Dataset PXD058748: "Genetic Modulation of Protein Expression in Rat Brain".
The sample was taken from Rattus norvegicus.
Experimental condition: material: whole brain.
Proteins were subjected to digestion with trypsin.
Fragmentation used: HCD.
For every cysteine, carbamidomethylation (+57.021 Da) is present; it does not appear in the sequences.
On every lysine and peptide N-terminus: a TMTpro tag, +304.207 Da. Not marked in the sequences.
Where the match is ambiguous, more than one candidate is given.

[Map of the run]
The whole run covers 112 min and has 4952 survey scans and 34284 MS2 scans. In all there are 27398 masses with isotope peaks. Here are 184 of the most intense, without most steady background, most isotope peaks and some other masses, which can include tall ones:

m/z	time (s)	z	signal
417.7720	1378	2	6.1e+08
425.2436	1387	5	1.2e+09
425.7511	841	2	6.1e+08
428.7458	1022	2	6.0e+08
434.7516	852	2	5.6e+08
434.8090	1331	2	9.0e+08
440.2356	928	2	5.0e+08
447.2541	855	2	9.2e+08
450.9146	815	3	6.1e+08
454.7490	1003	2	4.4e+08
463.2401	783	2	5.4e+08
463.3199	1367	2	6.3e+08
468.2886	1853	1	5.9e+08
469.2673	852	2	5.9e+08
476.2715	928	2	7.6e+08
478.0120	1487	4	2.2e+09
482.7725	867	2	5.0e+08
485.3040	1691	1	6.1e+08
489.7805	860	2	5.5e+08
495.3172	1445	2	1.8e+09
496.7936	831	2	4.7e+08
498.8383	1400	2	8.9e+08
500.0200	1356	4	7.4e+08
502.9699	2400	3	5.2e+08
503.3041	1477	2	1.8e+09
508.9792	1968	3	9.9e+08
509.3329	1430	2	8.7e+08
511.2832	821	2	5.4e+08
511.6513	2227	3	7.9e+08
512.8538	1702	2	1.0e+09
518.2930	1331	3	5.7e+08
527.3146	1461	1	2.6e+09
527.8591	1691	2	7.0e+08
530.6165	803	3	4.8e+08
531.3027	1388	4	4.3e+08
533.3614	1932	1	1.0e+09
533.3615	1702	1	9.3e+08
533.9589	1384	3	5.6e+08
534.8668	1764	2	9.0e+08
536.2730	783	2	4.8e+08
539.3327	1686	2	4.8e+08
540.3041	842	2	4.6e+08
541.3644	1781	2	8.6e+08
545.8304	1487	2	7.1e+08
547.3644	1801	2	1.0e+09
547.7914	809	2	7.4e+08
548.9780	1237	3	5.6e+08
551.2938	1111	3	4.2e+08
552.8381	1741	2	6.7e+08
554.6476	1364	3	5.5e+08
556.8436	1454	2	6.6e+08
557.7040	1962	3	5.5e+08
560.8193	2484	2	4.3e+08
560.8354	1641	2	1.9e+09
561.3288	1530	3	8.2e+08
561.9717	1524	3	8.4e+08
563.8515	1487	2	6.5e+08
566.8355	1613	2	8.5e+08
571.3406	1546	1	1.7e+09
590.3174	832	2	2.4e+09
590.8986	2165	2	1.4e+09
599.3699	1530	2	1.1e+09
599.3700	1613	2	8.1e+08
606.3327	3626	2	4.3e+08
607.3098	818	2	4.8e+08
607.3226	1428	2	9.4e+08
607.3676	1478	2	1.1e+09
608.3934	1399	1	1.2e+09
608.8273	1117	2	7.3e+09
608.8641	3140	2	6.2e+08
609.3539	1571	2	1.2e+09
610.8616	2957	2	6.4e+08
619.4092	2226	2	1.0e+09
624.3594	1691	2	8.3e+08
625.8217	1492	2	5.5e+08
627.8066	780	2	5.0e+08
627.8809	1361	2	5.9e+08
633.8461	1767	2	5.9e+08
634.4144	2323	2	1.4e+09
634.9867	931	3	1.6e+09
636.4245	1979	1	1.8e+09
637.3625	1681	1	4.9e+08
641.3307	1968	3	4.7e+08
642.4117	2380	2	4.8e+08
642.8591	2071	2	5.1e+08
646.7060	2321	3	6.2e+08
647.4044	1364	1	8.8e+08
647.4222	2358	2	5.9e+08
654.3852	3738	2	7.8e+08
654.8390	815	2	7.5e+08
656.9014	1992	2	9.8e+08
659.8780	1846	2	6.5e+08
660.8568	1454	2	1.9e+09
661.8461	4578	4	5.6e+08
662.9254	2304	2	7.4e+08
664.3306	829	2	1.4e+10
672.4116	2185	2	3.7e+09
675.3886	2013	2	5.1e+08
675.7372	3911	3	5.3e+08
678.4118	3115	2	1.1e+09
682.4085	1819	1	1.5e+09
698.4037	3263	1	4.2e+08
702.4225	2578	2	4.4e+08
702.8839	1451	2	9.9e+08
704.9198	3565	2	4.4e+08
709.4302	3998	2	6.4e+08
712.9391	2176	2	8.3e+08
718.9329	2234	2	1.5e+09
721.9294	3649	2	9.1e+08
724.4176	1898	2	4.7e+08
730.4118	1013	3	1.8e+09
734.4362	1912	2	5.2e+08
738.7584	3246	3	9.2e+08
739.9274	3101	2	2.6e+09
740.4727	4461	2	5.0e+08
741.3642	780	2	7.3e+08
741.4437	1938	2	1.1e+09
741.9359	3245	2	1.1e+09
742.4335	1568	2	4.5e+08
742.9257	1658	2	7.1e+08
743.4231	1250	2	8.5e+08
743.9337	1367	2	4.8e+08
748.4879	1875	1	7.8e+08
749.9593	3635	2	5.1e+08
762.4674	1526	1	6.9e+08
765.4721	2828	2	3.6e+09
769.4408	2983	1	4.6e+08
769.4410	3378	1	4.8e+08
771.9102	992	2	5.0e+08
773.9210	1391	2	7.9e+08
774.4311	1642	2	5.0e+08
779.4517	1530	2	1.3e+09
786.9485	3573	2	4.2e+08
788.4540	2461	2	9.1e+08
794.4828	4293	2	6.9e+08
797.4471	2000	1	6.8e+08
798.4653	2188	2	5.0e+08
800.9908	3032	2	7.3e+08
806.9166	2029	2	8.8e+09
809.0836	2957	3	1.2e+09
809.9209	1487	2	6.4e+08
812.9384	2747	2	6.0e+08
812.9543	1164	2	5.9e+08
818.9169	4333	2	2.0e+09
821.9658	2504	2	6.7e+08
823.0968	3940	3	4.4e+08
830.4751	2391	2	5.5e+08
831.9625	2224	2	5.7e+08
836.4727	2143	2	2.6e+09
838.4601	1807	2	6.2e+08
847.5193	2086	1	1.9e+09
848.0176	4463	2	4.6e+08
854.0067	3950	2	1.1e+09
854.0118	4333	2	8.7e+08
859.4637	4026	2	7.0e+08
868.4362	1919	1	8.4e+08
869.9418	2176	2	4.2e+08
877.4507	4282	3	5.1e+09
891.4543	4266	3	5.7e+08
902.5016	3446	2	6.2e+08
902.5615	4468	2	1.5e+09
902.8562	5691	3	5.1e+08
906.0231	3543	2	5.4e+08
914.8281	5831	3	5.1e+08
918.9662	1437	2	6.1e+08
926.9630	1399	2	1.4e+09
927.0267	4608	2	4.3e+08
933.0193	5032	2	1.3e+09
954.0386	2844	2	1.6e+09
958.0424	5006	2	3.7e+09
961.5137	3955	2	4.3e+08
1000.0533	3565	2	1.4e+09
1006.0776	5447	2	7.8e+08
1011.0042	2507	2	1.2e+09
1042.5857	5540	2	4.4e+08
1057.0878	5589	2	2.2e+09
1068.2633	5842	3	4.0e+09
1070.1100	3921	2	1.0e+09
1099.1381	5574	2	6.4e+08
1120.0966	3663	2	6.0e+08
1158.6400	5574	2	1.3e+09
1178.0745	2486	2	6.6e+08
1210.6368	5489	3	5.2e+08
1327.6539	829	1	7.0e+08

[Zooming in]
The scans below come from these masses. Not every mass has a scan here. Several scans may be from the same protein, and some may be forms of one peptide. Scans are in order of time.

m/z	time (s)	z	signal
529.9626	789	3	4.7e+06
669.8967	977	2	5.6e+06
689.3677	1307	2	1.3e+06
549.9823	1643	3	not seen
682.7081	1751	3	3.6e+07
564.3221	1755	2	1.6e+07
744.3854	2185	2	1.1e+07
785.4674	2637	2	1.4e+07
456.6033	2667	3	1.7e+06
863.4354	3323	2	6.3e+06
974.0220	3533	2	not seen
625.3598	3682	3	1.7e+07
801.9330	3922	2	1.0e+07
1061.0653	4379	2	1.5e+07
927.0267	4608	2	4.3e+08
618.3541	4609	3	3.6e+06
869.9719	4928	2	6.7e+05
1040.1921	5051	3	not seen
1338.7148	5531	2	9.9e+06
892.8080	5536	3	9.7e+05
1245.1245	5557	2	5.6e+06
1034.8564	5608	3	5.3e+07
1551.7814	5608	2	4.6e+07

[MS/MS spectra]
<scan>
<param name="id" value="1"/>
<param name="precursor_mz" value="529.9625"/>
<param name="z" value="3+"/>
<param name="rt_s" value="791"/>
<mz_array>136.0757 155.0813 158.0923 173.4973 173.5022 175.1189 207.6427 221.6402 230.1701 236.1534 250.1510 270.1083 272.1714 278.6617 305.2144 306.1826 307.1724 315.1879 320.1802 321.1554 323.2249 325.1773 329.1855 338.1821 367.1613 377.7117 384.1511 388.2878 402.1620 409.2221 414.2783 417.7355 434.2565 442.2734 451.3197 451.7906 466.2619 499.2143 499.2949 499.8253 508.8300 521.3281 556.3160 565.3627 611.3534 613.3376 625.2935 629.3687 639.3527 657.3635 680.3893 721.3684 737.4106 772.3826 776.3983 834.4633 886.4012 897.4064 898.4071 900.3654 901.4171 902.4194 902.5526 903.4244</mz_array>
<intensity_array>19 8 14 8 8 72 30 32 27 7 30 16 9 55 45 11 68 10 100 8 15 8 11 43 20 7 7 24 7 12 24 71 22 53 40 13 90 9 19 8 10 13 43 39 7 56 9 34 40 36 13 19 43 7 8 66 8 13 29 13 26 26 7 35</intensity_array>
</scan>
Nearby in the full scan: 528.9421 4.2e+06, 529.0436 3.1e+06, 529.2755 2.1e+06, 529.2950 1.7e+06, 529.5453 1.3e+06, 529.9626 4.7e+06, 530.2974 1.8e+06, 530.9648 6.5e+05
Putative peptide: HGGTPPGDNK
Confidence: 99%
Source protein: Chromodomain-helicase-DNA-binding protein 5 (Chd5, D3ZD32)
Labelled peaks:
  320.1802 b4-H2O++
  466.2619 y6++
  417.7355 y5++
  834.4633 y5
  278.6617 b3++
  442.2734 b1
  305.2144 tag ion
  556.3160 b3
  737.4106 y4
  451.3197 y1
  639.3527 b4-H2O
  565.3627 y2
  657.3635 b4
  629.3687 a4
  221.6402 b1++
  250.1510 b2++
  414.2783 a1
  367.1613 internal PPGD
  499.2949 b2
  270.1083 internal PGD
  680.3893 y3
  409.2221 y5-NH3++
  329.1855 b4++
  155.0813 internal PG
  377.7117 b5++
  384.1511 internal PGDN

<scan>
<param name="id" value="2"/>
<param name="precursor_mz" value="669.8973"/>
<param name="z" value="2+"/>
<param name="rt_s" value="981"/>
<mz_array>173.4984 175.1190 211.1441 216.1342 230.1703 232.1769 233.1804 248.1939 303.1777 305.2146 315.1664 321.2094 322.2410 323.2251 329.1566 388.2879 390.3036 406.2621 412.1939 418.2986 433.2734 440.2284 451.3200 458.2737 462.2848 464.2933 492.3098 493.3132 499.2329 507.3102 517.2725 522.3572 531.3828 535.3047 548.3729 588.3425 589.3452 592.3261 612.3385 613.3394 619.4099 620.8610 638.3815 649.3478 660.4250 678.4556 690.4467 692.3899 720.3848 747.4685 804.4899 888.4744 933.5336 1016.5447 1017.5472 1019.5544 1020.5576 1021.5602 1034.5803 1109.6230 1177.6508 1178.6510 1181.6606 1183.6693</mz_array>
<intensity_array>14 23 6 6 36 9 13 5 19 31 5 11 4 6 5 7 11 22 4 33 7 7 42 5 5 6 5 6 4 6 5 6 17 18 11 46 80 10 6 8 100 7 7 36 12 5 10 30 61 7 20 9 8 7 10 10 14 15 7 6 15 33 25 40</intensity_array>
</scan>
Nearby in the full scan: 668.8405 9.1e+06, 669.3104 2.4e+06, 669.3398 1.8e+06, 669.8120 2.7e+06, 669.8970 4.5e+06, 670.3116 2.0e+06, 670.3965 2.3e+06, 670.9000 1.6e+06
Putative peptide: TEGGAPAK
Confidence: 99%
Source protein: Tensin 1 (Tns1, A0A8I6A656)
Labelled peaks:
  619.4099 y3
  720.3848 b5
  451.3200 y1
  649.3478 b4
  305.2146 tag ion
  692.3899 a5
  406.2621 b1
  804.4899 y6
  535.3047 b2
  690.4467 y4
  592.3261 b3
  888.4744 b7
  933.5336 y7
  747.4685 y5
  507.3102 a2
  522.3572 y2

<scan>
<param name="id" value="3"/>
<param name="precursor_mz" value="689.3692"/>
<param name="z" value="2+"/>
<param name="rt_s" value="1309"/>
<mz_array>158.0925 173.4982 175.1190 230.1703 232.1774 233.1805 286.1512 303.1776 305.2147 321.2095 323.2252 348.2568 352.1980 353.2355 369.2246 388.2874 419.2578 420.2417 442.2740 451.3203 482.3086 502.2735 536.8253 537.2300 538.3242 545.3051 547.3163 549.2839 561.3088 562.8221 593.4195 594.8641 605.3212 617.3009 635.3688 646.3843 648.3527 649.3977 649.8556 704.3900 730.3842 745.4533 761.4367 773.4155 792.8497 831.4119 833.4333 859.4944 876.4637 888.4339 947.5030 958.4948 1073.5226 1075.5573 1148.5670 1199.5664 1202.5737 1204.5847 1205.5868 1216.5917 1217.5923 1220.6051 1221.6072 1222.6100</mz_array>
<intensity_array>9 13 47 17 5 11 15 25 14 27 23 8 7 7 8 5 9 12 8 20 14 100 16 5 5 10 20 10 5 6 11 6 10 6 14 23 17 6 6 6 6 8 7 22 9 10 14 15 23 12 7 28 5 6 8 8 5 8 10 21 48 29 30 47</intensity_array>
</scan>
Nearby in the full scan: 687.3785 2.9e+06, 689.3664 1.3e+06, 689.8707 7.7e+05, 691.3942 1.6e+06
Putative peptide: DEVLDAQQR
Confidence: 99%
Source protein: Nitric oxide synthase 3 (Nos3, Q62600)
Labelled peaks:
  502.2735 y4
  175.1190 y1
  958.4948 y8
  303.1776 y2
  876.4637 b5
  648.3527 b3
  286.1512 y2-NH3
  305.2147 tag ion
  420.2417 b1
  549.2839 b2
  158.0925 y1-NH3
  947.5030 b6
  761.4367 b4
  617.3009 y5
  1075.5573 b7
  730.3842 y6

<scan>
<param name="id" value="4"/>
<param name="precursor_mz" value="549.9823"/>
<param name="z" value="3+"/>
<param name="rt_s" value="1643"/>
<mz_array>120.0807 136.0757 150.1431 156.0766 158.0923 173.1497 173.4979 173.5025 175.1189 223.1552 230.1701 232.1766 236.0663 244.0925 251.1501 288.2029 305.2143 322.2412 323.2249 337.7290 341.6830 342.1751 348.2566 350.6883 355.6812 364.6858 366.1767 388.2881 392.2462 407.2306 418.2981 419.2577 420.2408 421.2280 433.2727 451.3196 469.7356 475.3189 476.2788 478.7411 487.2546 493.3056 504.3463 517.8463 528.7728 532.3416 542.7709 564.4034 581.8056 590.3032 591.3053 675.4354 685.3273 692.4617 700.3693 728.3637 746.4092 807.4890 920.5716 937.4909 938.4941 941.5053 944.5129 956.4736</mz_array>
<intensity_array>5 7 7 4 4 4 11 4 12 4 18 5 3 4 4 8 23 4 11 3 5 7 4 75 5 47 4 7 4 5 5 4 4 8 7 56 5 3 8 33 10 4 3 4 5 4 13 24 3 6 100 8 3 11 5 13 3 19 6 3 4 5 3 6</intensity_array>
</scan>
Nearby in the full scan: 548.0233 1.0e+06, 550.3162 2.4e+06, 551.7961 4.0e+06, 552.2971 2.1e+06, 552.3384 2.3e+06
Putative peptide: GNDHLDQLK
Confidence: 99%
Source protein: Mitogen-activated protein kinase 12 (Mapk12, Q63538)
Labelled peaks:
  591.3053 b3
  451.3196 y1
  364.6858 b4++
  478.7411 b6++
  564.4034 y2
  305.2143 tag ion
  807.4890 y4
  542.7709 b7++
  728.3637 b4
  692.4617 y3
  675.4354 y3-NH3
  421.2280 b5++
  476.2788 b2
  956.4736 b6
  590.3032 b8-H2O++
  920.5716 y5
  700.3693 a4
  469.7356 b6-H2O++
  355.6812 b4-H2O++
  244.0925 internal DQ
  223.1552 internal HL-CO
  251.1501 internal HL
  366.1767 internal DHL

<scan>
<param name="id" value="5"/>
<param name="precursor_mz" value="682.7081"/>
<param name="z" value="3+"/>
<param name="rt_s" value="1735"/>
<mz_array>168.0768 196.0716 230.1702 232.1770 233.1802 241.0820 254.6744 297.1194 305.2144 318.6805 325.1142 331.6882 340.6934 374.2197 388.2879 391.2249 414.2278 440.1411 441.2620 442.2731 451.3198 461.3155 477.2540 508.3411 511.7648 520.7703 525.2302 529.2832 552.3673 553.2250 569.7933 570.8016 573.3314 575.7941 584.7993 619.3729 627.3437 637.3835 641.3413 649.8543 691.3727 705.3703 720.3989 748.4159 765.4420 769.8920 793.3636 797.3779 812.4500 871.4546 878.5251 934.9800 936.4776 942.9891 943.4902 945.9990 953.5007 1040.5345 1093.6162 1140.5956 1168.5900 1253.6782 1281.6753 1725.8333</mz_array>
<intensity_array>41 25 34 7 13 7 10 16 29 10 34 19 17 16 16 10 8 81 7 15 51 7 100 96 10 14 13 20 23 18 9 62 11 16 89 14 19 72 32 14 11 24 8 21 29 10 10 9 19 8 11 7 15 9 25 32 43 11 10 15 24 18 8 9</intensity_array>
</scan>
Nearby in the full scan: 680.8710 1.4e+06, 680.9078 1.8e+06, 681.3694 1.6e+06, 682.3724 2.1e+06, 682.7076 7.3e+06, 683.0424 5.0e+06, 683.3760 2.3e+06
Putative peptide: REFTDSQLQEGK
Confidence: 99%
Source protein: Transgelin (Tagln, P31232)
Labelled peaks:
  477.2540 b5++
  508.3411 y2
  584.7993 b7++
  637.3835 y3
  451.3198 y1
  953.5007 b5
  641.3413 b8++
  765.4420 y4
  305.2144 tag ion
  1168.5900 b7
  705.3703 b9++
  748.4159 y4-NH3
  1253.6782 a8
  374.2197 y4-H2O++
  575.7941 b7-H2O++
  936.4776 b5-NH3
  1140.5956 a7
  520.7703 b6++
  619.3729 y3-H2O
  573.3314 b2-NH3
  1040.5345 b6
  878.5251 y5
  769.8920 b10++
  1093.6162 y7
  511.7648 b6-H2O++
  254.6744 y2++
  720.3989 b3-NH3
  1281.6753 b8
  461.3155 b1

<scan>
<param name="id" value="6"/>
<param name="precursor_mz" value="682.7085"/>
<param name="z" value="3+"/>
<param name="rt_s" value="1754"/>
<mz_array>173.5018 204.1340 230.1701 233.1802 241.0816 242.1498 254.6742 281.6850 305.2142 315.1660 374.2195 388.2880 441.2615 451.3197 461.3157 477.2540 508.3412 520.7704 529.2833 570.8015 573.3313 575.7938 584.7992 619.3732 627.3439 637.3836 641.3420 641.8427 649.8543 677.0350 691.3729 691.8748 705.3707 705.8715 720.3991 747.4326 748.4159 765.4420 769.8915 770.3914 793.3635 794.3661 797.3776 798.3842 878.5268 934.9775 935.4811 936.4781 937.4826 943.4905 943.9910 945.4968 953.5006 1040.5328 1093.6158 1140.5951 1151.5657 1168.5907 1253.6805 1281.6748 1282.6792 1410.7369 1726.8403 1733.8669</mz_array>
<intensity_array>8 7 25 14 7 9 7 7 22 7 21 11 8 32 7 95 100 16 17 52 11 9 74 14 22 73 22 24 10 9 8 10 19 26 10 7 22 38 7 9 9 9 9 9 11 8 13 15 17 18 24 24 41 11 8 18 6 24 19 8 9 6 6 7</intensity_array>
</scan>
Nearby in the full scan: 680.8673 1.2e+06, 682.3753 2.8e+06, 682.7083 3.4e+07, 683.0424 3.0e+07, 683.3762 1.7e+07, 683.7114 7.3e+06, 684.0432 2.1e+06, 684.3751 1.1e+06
The same precursor as scan 5 and at about the same time. Recurring here: that scan's b10++, y1, y2, y2++, y3, y4, y5 and y7.
Putative peptide: REFTDSQLQEGK
Confidence: 99%
Source protein: Transgelin (Tagln, P31232)
Labelled peaks:
  508.3412 y2
  477.2540 b5++
  584.7992 b7++
  637.3836 y3
  953.5006 b5
  765.4420 y4
  451.3197 y1
  705.8715 b9++ M+1
  1168.5907 b7
  641.8427 b8++ M+1
  305.2142 tag ion
  641.3420 b8++
  748.4159 y4-NH3
  374.2195 y4-H2O++
  705.3707 b9++
  1253.6805 a8
  1140.5951 a7
  937.4826 b5-NH3 M+1
  520.7704 b6++
  936.4781 b5-NH3
  619.3732 y3-H2O
  573.3313 b2-NH3
  878.5268 y5
  1040.5328 b6
  720.3991 b3-NH3
  575.7938 b7-H2O++
  677.0350 precursor-NH3+++
  242.1498 internal QL
  1282.6792 b8 M+1
  770.3914 b10++ M+1
  1093.6158 y7
  1281.6748 b8
  254.6742 y2++
  461.3157 b1
  747.4326 y4-H2O
  769.8915 b10++
  1151.5657 b7-NH3

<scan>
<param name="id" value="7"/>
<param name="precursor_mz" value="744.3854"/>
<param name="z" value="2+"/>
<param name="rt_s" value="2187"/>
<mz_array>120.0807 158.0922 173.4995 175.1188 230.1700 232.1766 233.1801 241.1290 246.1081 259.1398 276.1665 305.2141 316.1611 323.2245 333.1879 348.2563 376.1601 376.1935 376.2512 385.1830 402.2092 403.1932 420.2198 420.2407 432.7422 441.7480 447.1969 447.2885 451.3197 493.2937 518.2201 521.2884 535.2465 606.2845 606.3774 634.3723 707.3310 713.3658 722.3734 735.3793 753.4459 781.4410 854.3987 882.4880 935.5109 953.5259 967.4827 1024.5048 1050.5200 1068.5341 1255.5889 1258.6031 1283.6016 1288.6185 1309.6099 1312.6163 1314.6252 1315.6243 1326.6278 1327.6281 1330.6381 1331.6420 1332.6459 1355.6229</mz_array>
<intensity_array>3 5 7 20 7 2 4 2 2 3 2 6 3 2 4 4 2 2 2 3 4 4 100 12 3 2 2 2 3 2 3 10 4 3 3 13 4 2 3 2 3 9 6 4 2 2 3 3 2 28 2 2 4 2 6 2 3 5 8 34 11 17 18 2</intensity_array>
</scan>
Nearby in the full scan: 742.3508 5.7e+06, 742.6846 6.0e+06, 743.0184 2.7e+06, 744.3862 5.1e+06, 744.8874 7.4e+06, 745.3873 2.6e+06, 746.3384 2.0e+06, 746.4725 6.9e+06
Putative peptide: DTLFTADSGTR
Confidence: 99%
Source protein: Collagen alpha-1(XIV) chain (Col14a1, A6HRH1)
Labelled peaks:
  420.2198 y4
  175.1188 y1
  634.3723 b3
  420.2407 b1
  521.2884 b2
  781.4410 b4
  854.3987 y8
  305.2141 tag ion
  158.0922 y1-NH3
  402.2092 y4-H2O
  333.1879 y3
  535.2465 y5
  403.1932 y4-NH3
  707.3310 y7
  882.4880 b5
  259.1398 y2-NH3
  967.4827 y9
  316.1611 y3-NH3
  606.2845 y6
  606.3774 a3
  120.0807 imm F
  753.4459 a4
  518.2201 y5-NH3
  1050.5200 y10-H2O
  953.5259 b6
  735.3793 precursor-H2O++
  276.1665 y2
  246.1081 internal SGT
  935.5109 b6-H2O
  493.2937 a2

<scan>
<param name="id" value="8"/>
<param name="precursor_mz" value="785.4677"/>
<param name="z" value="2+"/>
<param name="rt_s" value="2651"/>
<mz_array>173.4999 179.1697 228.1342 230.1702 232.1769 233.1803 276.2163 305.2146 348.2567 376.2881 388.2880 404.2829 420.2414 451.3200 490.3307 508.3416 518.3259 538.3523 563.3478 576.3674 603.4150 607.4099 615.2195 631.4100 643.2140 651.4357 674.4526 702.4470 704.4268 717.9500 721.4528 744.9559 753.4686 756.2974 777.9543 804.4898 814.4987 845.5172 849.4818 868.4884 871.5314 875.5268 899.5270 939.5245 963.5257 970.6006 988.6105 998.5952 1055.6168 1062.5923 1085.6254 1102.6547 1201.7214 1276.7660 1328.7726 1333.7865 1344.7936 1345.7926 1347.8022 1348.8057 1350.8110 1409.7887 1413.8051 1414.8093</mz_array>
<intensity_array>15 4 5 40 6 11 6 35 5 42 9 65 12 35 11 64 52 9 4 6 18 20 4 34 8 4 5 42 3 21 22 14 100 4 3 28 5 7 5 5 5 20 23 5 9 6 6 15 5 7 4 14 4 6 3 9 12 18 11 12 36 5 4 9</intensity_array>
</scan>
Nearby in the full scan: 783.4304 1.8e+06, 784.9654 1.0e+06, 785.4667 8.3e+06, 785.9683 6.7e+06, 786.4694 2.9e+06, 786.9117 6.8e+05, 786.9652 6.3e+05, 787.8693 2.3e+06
Putative peptide: VNLAM(ox)NVGK
Confidence: 99%
Source protein: Pyruvate kinase PKM (Pkm, P11980)
Labelled peaks:
  753.4686 precursor-CH4SO++
  404.2829 b1
  508.3416 y2
  518.3259 b2
  376.2881 a1
  702.4470 b4
  451.3200 y1
  305.2146 tag ion
  631.4100 b3
  804.4898 y5-CH4SO
  899.5270 b6-CH4SO
  721.4528 y4
  875.5268 y6-CH4SO
  607.4099 y3
  603.4150 a3
  998.5952 b7-CH4SO
  1102.6547 y8-CH4SO
  490.3307 a2
  963.5257 b6
  1062.5923 b7
  988.6105 y7-CH4SO
  939.5245 y6
  228.1342 internal NL
  849.4818 b5
  868.4884 y5
  674.4526 a4
  1055.6168 b8-CH4SO
  704.4268 y4-NH3

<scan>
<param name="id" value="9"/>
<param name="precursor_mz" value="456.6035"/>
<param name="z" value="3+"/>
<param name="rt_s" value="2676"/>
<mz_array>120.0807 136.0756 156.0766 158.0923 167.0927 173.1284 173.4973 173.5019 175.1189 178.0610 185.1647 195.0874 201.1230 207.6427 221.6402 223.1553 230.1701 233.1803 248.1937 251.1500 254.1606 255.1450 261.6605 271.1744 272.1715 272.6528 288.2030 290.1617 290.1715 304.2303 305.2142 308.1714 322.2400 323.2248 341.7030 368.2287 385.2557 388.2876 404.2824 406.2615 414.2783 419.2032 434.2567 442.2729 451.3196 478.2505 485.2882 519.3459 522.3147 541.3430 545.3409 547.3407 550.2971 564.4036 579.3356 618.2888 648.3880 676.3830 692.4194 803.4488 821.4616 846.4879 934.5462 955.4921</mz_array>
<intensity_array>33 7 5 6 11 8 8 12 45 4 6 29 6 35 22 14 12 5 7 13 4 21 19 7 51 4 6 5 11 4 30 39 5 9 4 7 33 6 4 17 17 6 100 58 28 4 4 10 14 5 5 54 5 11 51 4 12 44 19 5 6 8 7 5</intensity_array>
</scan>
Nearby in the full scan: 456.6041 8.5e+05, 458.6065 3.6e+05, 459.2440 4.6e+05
Putative peptide: ELELGHLPR
Confidence: 99%
Source protein: Ras-interacting protein 1 (Rasip1, A0A8L2QHS0)
Labelled peaks:
  434.2567 b1
  547.3407 b2
  579.3356 y5
  272.1715 y2
  175.1189 y1
  676.3830 b3
  308.1714 internal LGH
  385.2557 y3
  305.2142 tag ion
  195.0874 internal GH
  255.1450 y2-NH3
  692.4194 y6
  261.6605 y4++
  406.2615 a1
  522.3147 y4
  223.1553 internal HL-CO
  251.1500 internal HL
  648.3880 a3
  290.1715 y5++
  167.0927 internal GH-CO
  519.3459 a2
  846.4879 b5
  368.2287 y3-NH3
  934.5462 y8
  158.0923 y1-NH3
  821.4616 y7
  803.4488 y7-H2O
  254.1606 y2-H2O

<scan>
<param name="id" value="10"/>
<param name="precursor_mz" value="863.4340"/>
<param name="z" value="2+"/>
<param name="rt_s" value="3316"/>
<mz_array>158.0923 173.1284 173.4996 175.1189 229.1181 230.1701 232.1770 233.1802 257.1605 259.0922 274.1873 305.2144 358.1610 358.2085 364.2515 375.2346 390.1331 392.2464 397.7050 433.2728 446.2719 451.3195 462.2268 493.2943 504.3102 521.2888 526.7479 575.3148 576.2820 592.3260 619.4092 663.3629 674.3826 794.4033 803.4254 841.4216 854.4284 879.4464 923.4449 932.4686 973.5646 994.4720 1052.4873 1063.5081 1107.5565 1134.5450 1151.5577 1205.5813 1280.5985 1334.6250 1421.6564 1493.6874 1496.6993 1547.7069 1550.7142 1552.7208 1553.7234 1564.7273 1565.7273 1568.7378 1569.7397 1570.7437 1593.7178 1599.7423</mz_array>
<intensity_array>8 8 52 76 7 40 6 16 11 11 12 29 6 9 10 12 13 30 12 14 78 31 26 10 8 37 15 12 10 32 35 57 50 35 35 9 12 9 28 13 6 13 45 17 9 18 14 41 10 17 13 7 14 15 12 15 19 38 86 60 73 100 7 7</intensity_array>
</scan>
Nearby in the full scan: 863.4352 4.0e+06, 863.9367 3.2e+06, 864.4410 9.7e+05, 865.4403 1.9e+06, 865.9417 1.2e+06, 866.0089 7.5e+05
Putative peptide: SEAAMEEVEATVR
Confidence: 99%
Source protein: HscB mitochondrial iron-sulfur cluster co-chaperone (Hscb, A0A8I6A2K9)
Labelled peaks:
  446.2719 y4
  175.1189 y1
  663.3629 b4
  674.3826 y6
  1052.4873 b7
  1205.5813 y11
  521.2888 b2
  794.4033 b5
  803.4254 y7
  592.3260 b3
  392.2464 b1
  305.2144 tag ion
  923.4449 b6
  1134.5450 y10
  1334.6250 y12
  1063.5081 y9
  1151.5577 b8
  932.4686 y8
  390.1331 internal MEE
  274.1873 y2
  575.3148 y5
  854.4284 precursor-H2O++
  375.2346 y3
  259.0922 internal EE
  257.1605 y2-NH3
  1280.5985 b9
  364.2515 a1
  493.2943 a2
  358.2085 y3-NH3
  158.0923 y1-NH3
  229.1181 internal EV
  358.1610 internal EEV

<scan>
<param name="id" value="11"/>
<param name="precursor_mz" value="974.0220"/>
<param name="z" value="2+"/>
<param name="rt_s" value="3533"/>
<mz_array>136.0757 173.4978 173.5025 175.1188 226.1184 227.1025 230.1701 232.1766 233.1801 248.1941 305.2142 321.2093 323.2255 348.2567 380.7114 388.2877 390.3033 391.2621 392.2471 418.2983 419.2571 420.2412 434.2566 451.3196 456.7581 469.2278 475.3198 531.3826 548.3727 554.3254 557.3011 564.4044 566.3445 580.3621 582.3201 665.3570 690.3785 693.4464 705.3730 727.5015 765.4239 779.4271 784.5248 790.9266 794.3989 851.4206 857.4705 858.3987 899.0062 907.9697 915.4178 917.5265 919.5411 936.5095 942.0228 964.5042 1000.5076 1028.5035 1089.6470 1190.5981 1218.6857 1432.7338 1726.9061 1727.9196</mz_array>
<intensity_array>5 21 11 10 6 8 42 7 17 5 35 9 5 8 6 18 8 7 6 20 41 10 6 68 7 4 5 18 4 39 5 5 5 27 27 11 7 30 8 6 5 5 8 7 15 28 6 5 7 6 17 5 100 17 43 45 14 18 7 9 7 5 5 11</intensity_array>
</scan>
Putative peptide: NYM(ox)EGLPELEK
Confidence: 99%
Source protein: Mitogen-activated protein kinase 12 (Mapk12, Q63538)
Labelled peaks:
  919.5411 y5
  451.3196 y1
  964.5042 b6-CH4SO
  942.0228 precursor-CH4SO++
  419.2571 b1
  554.3254 a2
  305.2142 tag ion
  693.4464 y3
  851.4206 b5-CH4SO
  580.3621 y2
  582.3201 b2
  1028.5035 b6
  915.4178 b5
  794.3989 b4-CH4SO
  1000.5076 a6
  665.3570 b3-CH4SO
  1190.5981 b8-CH4SO
  227.1025 internal PE
  391.2621 a1
  1089.6470 y7
  1218.6857 y8
  136.0757 imm Y
  858.3987 b4
  1432.7338 b10-CH4SO
  469.2278 internal PELE

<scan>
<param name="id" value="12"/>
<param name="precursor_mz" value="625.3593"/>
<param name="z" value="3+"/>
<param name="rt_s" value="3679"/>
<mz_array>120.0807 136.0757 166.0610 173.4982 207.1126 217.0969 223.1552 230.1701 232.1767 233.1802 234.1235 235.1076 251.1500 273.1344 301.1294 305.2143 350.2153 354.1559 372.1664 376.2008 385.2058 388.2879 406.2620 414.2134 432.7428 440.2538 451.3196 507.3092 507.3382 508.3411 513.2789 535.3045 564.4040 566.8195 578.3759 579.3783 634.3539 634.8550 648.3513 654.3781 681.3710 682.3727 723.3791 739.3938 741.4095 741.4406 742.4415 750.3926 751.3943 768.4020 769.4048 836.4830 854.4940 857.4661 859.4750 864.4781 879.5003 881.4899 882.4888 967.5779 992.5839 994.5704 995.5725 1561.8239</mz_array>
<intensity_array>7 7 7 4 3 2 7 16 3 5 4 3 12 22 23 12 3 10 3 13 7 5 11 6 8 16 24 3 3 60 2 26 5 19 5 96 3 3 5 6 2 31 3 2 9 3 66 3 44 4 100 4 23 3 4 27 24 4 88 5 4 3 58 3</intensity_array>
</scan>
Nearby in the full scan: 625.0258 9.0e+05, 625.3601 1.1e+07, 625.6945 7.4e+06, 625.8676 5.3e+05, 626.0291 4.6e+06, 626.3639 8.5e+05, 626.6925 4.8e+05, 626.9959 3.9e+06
Putative peptide: TEFSIIHYAGK
Confidence: 99%
Source protein: Myosin-11 (Fragments) (Myh11, Q63862)
Labelled peaks:
  769.4048 b4
  579.3783 y3
  882.4888 b5
  742.4415 y4
  508.3411 y2
  995.5725 b6
  751.3943 b4-H2O
  682.3727 b3
  864.4781 b5-H2O
  535.3045 b2
  451.3196 y1
  879.5003 y5
  301.1294 internal HY
  854.4940 a5
  273.1344 internal HY-CO
  566.8195 b7++
  440.2538 y5++
  305.2143 tag ion
  251.1500 internal IH
  406.2620 b1
  741.4095 a4
  120.0807 imm F
  136.0757 imm Y
  223.1552 internal IH-CO
  414.2134 internal IHY
  654.3781 a3
  648.3513 b8++
  967.5779 a6
  992.5839 y6
  372.1664 internal HYA
  207.1126 internal FS-CO
  507.3092 a2
  235.1076 internal FS
  217.0969 internal FS-H2O

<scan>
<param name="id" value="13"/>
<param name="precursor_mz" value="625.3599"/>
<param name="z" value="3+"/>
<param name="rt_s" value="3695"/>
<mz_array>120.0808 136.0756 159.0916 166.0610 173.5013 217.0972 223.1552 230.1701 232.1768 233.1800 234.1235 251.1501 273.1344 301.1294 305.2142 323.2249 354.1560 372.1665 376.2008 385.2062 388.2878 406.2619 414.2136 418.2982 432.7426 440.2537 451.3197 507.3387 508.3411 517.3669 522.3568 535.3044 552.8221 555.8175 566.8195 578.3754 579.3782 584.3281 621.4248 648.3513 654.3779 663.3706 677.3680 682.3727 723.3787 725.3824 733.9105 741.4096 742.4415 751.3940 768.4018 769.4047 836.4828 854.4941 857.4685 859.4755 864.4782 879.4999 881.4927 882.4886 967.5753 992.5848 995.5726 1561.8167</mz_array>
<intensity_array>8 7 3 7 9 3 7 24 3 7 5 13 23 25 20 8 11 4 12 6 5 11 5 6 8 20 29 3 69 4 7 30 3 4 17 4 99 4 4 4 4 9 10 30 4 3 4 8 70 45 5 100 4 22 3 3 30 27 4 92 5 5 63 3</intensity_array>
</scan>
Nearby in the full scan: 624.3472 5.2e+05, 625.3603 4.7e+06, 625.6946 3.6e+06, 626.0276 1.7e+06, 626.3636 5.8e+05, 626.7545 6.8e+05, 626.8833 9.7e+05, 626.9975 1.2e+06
The same precursor as scan 12 and at about the same time. The peaks in common include scan 12's b8++, y1, y2, y3, y4, y5, y5++ and y6.
Putative peptide: TEFSIIHYAGK
Confidence: 99%
Source protein: Myosin-11 (Fragments) (Myh11, Q63862)
Labelled peaks:
  769.4047 b4
  579.3782 y3
  882.4886 b5
  742.4415 y4
  508.3411 y2
  995.5726 b6
  751.3940 b4-H2O
  864.4782 b5-H2O
  535.3044 b2
  682.3727 b3
  451.3197 y1
  879.4999 y5
  301.1294 internal HY
  273.1344 internal HY-CO
  854.4941 a5
  305.2142 tag ion
  440.2537 y5++
  566.8195 b7++
  251.1501 internal IH
  406.2619 b1
  120.0808 imm F
  741.4096 a4
  223.1552 internal IH-CO
  136.0756 imm Y
  414.2136 internal IHY
  967.5753 a6
  992.5848 y6
  654.3779 a3
  372.1665 internal HYA
  648.3513 b8++

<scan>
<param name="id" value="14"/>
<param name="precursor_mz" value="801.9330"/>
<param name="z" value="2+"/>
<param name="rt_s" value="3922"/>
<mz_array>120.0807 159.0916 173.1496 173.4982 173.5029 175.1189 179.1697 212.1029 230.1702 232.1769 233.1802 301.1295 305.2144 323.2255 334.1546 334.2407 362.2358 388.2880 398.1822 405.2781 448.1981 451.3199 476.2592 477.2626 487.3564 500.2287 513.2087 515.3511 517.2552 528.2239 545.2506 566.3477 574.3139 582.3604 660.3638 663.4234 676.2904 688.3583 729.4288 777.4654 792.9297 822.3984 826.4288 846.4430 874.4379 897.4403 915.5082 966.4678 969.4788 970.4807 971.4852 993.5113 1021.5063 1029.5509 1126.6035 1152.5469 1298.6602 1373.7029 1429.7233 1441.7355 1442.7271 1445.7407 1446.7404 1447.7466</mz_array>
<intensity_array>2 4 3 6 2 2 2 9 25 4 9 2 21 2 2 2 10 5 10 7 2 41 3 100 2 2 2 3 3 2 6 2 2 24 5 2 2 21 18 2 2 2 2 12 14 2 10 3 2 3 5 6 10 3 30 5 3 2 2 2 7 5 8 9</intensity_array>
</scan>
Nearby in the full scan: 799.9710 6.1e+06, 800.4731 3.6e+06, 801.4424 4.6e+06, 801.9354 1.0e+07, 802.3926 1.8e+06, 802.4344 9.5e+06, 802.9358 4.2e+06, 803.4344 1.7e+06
Putative peptide: GDPNWFMK
Confidence: 99%
Source protein: Transgelin (Tagln, P31232)
Labelled peaks:
  477.2626 b2
  451.3199 y1
  1126.6035 y6
  582.3604 y2
  688.3583 b4
  305.2144 tag ion
  729.4288 y3
  874.4379 b5
  846.4430 a5
  915.5082 y4
  1021.5063 b6
  362.2358 b1
  398.1822 internal PNW
  212.1029 internal PN
  545.2506 internal PNWF
  993.5113 a6
  660.3638 a4
  1152.5469 b7
  159.0916 imm W
  1029.5509 y5
  574.3139 b3
  676.2904 internal PNWFM
  120.0807 imm F
  513.2087 internal DPNW
  334.2407 a1
  301.1295 internal NW
  334.1546 internal WF
  792.9297 precursor-H2O++
  448.1981 internal NWF

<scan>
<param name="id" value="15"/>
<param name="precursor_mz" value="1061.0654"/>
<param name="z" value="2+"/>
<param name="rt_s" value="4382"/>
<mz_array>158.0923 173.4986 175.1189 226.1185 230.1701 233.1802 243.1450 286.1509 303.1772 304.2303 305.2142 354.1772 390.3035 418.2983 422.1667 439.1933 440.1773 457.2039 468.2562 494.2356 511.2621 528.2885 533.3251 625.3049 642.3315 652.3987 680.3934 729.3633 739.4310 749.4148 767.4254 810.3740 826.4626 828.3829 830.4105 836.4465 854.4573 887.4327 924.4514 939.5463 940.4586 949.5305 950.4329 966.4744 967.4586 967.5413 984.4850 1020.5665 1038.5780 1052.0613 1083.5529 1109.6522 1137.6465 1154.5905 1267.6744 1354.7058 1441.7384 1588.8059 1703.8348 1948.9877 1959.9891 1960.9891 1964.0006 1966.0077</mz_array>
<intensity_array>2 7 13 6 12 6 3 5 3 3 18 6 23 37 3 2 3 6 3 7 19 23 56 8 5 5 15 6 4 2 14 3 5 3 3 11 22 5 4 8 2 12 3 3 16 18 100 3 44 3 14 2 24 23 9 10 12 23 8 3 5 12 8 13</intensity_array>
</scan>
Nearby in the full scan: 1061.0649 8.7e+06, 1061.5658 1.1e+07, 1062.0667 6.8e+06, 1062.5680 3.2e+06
Putative peptide: IDFSSIAVPGTSNPQQR
Confidence: 99%
Source protein: DNA damage inducible 1 homolog 2 (Ddi2, A0A8I5Y0Y2)
Labelled peaks:
  984.4850 y9
  533.3251 b2
  1038.5780 b7
  418.2983 b1
  1137.6465 b8
  390.3035 a1
  1154.5905 y11
  1588.8059 y15
  528.2885 y4
  854.4573 b5
  511.2621 y4-NH3
  305.2142 tag ion
  967.5413 b6
  967.4586 y9-NH3
  680.3934 b3
  1083.5529 y10
  767.4254 b4
  175.1189 y1
  949.5305 b6-H2O
  1441.7384 y14
  836.4465 b5-H2O
  1354.7058 y13
  1267.6744 y12
  1703.8348 y16
  625.3049 y5-NH3
  939.5463 a6
  354.1772 internal PQQ
  457.2039 internal PGTSN
  729.3633 y6
  226.1185 internal PQ
  652.3987 a3
  286.1509 y2-NH3
  642.3315 y5
  887.4327 y8
  826.4626 a5
  739.4310 a4
  1052.0613 precursor-H2O++
  303.1772 y2
  966.4744 y9-H2O
  1020.5665 b7-H2O
  830.4105 y7
  1109.6522 a8
  158.0923 y1-NH3
  749.4148 b4-H2O

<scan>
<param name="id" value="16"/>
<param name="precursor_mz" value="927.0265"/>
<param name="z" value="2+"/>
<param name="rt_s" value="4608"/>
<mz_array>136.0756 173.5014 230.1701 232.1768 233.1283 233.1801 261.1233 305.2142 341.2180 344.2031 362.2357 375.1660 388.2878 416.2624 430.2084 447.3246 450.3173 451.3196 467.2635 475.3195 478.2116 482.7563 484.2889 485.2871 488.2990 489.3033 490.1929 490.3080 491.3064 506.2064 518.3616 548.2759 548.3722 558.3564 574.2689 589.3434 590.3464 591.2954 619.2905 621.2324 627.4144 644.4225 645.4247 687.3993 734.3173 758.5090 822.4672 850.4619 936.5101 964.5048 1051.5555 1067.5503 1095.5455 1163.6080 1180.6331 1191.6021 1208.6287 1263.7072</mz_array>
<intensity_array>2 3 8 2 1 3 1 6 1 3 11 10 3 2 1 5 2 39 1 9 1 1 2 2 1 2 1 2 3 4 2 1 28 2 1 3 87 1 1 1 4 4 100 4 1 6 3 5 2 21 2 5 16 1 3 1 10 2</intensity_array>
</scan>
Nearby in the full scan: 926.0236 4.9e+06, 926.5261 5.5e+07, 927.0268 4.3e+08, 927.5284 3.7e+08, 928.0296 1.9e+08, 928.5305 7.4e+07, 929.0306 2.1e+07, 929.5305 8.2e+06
Putative peptide: GLDPYNMLPPK
Confidence: 99%
Source protein: Cytochrome c oxidase subunit 5B, mitochondrial (Cox5b, P12075)
Labelled peaks:
  645.4247 y3
  590.3464 b3
  451.3196 y1
  548.3722 y2
  964.5048 b6
  1095.5455 b7
  362.2357 b1
  375.1660 internal PYN
  1208.6287 b8
  475.3195 b2
  305.2142 tag ion
  758.5090 y4
  850.4619 b5
  447.3246 a2
  1067.5503 a7
  506.2064 internal PYNM
  627.4144 y3-H2O
  687.3993 b4
  822.4672 a5
  1180.6331 a8
  936.5101 a6
  136.0756 imm Y
  1263.7072 y8
  490.1929 internal DPYN
  261.1233 internal PY
  619.2905 internal PYNML
  233.1283 internal PY-CO
  1191.6021 b8-NH3

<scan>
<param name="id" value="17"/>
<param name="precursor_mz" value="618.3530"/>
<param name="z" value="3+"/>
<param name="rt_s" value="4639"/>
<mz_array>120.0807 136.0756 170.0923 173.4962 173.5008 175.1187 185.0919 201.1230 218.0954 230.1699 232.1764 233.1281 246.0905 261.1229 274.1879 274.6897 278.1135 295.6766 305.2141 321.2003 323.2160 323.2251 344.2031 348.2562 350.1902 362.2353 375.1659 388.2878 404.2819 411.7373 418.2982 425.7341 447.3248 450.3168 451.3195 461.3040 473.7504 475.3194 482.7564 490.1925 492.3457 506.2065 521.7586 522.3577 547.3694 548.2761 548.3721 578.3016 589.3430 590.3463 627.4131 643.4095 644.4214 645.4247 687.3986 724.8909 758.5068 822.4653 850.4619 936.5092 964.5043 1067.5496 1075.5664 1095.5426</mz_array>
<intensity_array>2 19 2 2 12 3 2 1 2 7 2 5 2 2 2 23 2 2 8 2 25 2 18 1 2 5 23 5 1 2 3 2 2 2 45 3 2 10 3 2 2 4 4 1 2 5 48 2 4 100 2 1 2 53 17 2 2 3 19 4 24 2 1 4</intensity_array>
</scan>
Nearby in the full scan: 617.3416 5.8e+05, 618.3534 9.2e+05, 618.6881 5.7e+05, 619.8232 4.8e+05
Same neutral mass as scan 16, in a different charge state. Shared peaks include that scan's b4, b5, b6, b7, y1, y2, y3 and y4.
Putative peptide: GLDPYNMLPPK
Confidence: 99%
Source protein: Cytochrome c oxidase subunit 5B, mitochondrial (Cox5b, P12075)
Labelled peaks:
  590.3463 b3
  645.4247 y3
  548.3721 y2
  451.3195 y1
  323.2160 y3++
  964.5043 b6
  274.6897 y2++
  375.1659 internal PYN
  850.4619 b5
  136.0756 imm Y
  687.3986 b4
  475.3194 b2
  305.2141 tag ion
  362.2353 b1
  233.1281 internal PY-CO
  1095.5426 b7
  936.5092 a6
  506.2065 internal PYNM
  822.4653 a5
  627.4131 y3-H2O
  447.3248 a2
  278.1135 internal YN
  218.0954 internal NM-CO
  246.0905 internal NM
  261.1229 internal PY
  1067.5496 a7
  490.1925 internal DPYN
  758.5068 y4

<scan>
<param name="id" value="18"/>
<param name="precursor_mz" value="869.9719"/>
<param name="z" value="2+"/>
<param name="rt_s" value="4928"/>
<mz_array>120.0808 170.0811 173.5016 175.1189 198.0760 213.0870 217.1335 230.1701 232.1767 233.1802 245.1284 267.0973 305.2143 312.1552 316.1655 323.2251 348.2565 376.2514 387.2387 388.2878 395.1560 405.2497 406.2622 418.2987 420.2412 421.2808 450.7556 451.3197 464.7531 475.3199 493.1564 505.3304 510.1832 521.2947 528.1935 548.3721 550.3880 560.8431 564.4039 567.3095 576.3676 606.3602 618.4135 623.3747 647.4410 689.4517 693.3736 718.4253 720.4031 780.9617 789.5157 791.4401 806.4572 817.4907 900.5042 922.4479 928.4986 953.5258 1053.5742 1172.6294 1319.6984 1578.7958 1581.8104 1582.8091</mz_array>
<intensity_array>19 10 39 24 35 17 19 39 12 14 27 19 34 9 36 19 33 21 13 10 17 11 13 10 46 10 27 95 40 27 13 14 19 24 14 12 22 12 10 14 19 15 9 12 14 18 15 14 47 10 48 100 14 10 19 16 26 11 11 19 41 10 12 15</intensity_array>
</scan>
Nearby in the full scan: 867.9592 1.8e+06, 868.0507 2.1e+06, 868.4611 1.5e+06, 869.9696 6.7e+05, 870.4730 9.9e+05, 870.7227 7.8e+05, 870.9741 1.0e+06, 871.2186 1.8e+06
Putative peptide: DFPEEVPFVVTR
Confidence: 90%
Source protein: Gem-interacting protein (Gmip, D3ZA46)
Labelled peaks:
  420.2412 b1
  1319.6984 y11
  305.2143 tag ion
  175.1189 y1
  1172.6294 y10
  120.0808 imm F
  922.4479 b5
  718.4253 y6
  567.3095 b2
  817.4907 y7

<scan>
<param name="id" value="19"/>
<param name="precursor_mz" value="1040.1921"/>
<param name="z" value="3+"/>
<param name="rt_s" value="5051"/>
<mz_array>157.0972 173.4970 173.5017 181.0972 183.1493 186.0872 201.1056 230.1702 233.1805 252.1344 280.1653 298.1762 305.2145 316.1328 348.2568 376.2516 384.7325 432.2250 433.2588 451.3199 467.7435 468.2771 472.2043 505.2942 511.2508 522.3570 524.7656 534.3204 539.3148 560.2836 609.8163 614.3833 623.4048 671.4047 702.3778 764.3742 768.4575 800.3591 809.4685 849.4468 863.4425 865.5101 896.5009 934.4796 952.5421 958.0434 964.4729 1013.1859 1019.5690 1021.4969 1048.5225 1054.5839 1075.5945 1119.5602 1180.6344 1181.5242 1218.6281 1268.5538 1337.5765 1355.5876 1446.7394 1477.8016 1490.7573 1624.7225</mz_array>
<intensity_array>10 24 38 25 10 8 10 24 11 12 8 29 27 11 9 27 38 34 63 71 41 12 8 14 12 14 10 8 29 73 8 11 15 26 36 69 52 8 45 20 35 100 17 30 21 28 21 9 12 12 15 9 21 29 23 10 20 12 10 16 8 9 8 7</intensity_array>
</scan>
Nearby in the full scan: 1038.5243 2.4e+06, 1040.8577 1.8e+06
Putative peptide: AEGSDVANAVLDGADCIM(ox)LSGETAK
Confidence: 99%
Source protein: Pyruvate kinase PKM (Pkm, P11980)
Labelled peaks:
  451.3199 y1
  764.3742 b5
  809.4685 y5
  863.4425 b6
  934.4796 b7
  1119.5602 b9
  305.2145 tag ion
  376.2516 b1
  1218.6281 b10
  896.5009 y6
  623.4048 y3
  1048.5225 b8
  505.2942 b2
  522.3570 y2
  348.2568 a1
  1446.7394 b12
  534.3204 a3

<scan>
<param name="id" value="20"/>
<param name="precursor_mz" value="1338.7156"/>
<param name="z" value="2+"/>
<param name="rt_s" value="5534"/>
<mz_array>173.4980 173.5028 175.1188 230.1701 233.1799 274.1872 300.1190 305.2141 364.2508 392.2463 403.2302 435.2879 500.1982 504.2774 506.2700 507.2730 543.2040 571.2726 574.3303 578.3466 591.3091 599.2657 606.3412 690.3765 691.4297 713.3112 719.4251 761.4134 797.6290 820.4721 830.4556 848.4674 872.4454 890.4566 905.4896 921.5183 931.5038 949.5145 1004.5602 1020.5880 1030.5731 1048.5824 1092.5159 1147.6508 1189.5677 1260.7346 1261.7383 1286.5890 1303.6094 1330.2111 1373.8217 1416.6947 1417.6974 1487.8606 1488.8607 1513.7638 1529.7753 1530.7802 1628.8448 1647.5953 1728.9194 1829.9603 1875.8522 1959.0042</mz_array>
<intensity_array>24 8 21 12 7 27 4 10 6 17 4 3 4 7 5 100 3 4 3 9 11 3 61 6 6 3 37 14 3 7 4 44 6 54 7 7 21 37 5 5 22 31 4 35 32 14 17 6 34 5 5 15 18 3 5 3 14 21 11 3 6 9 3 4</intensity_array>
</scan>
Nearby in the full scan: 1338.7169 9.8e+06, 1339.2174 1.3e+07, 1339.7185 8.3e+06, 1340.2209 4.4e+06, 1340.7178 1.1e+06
Putative peptide: SDVLETVVLINPSDEAVSTEVR
Confidence: 99%
Source protein: Microtubule-associated protein 1B (Map1b, P15205)
Labelled peaks:
  507.2730 b2
  606.3412 b3
  890.4566 y8
  848.4674 b5
  719.4251 b4
  949.5145 b6
  1147.6508 b8
  1303.6094 y12
  1189.5677 y11
  1048.5824 b7
  274.1872 y2
  1030.5731 b7-H2O
  1530.7802 y14 M+1
  175.1188 y1
  931.5038 b6-H2O
  1417.6974 y13 M+1
  1261.7383 b9 M+1
  392.2463 b1
  1416.6947 y13
  761.4134 y7
  1529.7753 y14
  1260.7346 b9
  1628.8448 y15
  591.3091 y5
  305.2141 tag ion
  578.3466 a3
  820.4721 a5
  504.2774 y4
  921.5183 a6
  364.2508 a1
  691.4297 a4
  690.3765 y6
  1286.5890 y12-NH3
  872.4454 y8-H2O
  1020.5880 a7
  1330.2111 precursor-NH3++
  1488.8607 b11 M+1
  1373.8217 b10
  1092.5159 y10
  403.2302 y3
  500.1982 internal PSDEA
  300.1190 internal PSD
  830.4556 b5-H2O
  1487.8606 b11
  599.2657 internal PSDEAV

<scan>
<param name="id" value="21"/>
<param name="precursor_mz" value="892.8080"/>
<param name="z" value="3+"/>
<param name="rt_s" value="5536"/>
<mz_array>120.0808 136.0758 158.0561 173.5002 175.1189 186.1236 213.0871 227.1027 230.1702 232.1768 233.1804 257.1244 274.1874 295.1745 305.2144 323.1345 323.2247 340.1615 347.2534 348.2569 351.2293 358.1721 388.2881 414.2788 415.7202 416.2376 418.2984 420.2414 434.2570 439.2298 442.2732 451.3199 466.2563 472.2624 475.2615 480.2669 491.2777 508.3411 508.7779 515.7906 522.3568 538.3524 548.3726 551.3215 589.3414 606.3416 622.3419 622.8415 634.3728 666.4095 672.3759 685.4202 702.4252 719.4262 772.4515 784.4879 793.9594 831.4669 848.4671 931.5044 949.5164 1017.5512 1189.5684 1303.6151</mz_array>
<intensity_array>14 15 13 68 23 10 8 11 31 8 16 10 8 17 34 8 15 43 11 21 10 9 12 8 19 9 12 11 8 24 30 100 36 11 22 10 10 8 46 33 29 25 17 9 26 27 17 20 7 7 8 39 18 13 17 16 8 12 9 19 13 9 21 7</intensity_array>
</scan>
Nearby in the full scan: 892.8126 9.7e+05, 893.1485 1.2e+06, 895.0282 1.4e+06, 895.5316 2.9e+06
Same neutral mass as scan 20, at another charge and at about the same time. Recurring here: scan 20's b3, b4, b5, b6, y1, y2, y11 and y12.
Putative peptide: SDVLETVVLINPSDEAVSTEVR
Confidence: 90%
Source protein: Microtubule-associated protein 1B (Map1b, P15205)
Labelled peaks:
  305.2144 tag ion
  606.3416 b3
  175.1189 y1
  1189.5684 y11
  931.5044 b6-H2O
  949.5164 b6
  719.4262 b4
  848.4671 b5
  274.1874 y2
  1303.6151 y12
Likely co-fragmented peptide: HFIEQGINVCLCQSYAK (3+, m/z 892.47): y1 451.3199, y2 522.3568, b2 589.3414, y3 685.4202, b3 702.4252, y4 772.4515, b4 831.4669

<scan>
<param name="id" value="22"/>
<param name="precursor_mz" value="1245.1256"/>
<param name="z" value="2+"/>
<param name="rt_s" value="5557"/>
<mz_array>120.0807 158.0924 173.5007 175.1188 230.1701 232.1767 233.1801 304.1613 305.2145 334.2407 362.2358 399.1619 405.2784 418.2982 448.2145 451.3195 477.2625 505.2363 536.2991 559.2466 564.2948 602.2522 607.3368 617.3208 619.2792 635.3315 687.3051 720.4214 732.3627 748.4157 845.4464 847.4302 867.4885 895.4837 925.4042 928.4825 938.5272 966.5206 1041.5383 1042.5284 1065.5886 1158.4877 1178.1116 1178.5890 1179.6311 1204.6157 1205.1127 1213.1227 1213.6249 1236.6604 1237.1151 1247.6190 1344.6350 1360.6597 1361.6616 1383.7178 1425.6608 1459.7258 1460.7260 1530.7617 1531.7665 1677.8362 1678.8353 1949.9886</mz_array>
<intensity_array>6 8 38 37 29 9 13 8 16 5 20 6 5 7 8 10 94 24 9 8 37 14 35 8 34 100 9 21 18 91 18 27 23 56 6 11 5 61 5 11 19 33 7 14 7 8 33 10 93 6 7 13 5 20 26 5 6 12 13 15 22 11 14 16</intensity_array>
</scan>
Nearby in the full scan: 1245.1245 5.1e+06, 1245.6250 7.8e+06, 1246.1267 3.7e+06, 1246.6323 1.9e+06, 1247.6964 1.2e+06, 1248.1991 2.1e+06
Putative peptide: GDSALFAVNGFNM(ox)LINGGSER
Confidence: 99%
Source protein: Microtubule-associated protein 1B (Map1b, P15205)
Labelled peaks:
  635.3315 b4
  477.2625 b2
  748.4157 b5
  966.5206 b7
  895.4837 b6
  175.1188 y1
  564.2948 b3
  607.3368 a4
  619.2792 y6
  1361.6616 y13-CH4SO M+1
  505.2363 y5
  867.4885 a6
  1531.7665 y15-CH4SO M+1
  720.4214 a5
  1360.6597 y13-CH4SO
  362.2358 b1
  1065.5886 b8
  845.4464 y8
  732.3627 y7
  305.2145 tag ion
  1530.7617 y15-CH4SO
  602.2522 y6-NH3
  1678.8353 y16-CH4SO M+1
  1460.7260 y14-CH4SO M+1
  1459.7258 y14-CH4SO
  1042.5284 y10-CH4SO
  1677.8362 y16-CH4SO
  928.4825 y9-CH4SO
  1213.1227 precursor-CH4SO++
  536.2991 a3
  304.1613 y2
  158.0924 y1-NH3
  617.3208 b4-H2O
  448.2145 y4
  1179.6311 b9
  1236.6604 b10
  120.0807 imm F
  1383.7178 b11
  938.5272 a7
  334.2407 a1

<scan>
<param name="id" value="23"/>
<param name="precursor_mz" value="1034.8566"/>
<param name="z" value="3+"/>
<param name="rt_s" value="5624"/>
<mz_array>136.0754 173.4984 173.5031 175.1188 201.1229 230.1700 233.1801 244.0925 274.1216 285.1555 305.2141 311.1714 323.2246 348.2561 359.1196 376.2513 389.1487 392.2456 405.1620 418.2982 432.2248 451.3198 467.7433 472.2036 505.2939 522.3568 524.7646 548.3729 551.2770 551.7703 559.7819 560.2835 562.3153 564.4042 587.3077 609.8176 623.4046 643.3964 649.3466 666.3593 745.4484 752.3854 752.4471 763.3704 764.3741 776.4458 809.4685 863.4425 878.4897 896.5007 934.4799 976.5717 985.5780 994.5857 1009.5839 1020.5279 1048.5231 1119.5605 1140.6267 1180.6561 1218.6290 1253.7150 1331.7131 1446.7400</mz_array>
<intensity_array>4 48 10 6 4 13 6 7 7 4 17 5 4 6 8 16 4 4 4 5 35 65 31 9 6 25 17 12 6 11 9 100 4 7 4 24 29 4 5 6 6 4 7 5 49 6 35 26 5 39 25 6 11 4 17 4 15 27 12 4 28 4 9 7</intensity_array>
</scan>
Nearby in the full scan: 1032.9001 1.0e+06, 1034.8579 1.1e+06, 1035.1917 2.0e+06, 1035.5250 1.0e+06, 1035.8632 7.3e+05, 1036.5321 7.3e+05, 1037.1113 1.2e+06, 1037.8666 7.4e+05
Relative to scan 19, the neutral mass is about 16.01 Da lighter. The peaks in common include that scan's b9, b10, b12, y1, y2, y3, y5 and y6.
Putative peptide: AEGSDVANAVLDGADCIMLSGETAK
Confidence: 99%
Source protein: Pyruvate kinase PKM (Pkm, P11980)
Labelled peaks:
  451.3198 y1
  764.3741 b5
  896.5007 y6
  809.4685 y5
  623.4046 y3
  1218.6290 b10
  1119.5605 b9
  863.4425 b6
  522.3568 y2
  934.4799 b7
  305.2141 tag ion
  1009.5839 y7
  376.2513 b1
  1048.5231 b8
  1140.6267 y8
  1331.7131 b11
  359.1196 internal DGAD
  244.0925 internal DGA
  752.4471 y4
  1446.7400 b12
  274.1216 internal CI
  505.2939 b2
  348.2561 a1
  878.4897 y6-H2O
  649.3466 b4
  389.1487 internal DCI
  285.1555 internal VAN
  201.1229 internal LS
  405.1620 internal CIM
  562.3153 b3
  1020.5279 a8
  1253.7150 y9

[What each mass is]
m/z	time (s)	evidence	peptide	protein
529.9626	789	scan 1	HGGTPPGDNK	Chd5
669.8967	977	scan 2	TEGGAPAK	Tns1
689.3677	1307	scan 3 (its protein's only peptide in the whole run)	DEVLDAQQR	Nos3 (rests on one peptide)
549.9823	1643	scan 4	GNDHLDQLK	Mapk12
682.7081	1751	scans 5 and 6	REFTDSQLQEGK	Tagln
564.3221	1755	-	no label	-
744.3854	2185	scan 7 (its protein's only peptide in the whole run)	DTLFTADSGTR	Col14a1 (rests on one peptide)
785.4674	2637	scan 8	VNLAM(ox)NVGK	Pkm
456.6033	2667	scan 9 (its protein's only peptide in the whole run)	ELELGHLPR	Rasip1 (rests on one peptide)
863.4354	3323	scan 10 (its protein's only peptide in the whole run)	SEAAMEEVEATVR	Hscb (rests on one peptide)
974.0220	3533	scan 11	NYM(ox)EGLPELEK	Mapk12
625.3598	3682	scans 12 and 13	TEFSIIHYAGK	Myh11
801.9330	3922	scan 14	GDPNWFMK	Tagln
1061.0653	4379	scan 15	IDFSSIAVPGTSNPQQR	Ddi2
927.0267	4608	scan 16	GLDPYNMLPPK	Cox5b
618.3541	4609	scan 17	GLDPYNMLPPK	Cox5b
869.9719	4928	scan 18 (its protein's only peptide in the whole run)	DFPEEVPFVVTR	Gmip (rests on one peptide)
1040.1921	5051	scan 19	AEGSDVANAVLDGADCIM(ox)LSGETAK	Pkm
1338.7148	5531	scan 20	SDVLETVVLINPSDEAVSTEVR	Map1b
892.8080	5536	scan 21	SDVLETVVLINPSDEAVSTEVR	Map1b
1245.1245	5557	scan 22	GDSALFAVNGFNM(ox)LINGGSER	Map1b
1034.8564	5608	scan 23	AEGSDVANAVLDGADCIMLSGETAK	Pkm
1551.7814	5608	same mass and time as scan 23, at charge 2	AEGSDVANAVLDGADCIMLSGETAK	Pkm

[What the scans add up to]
- Scans 4 and 11: 2 peptides of Mitogen-activated protein kinase 12 (Mapk12, Q63538). These scans cover residues 228-236 and 260-270 of its 367 residues.
- Scans 5, 6 and 14: 2 peptides of Transgelin (Tagln, P31232). These scans cover residues 147-154 and 161-172 of its 201 residues.
- Scans 8, 19 and 23: 2 peptides of Pyruvate kinase PKM (Pkm, P11980). These scans cover residues 343-367 and 490-498 of its 531 residues.
- Scans 20, 21 and 22: 2 peptides of Microtubule-associated protein 1B (Map1b, P15205). These scans cover residues 104-125 and 270-290 of its 2461 residues.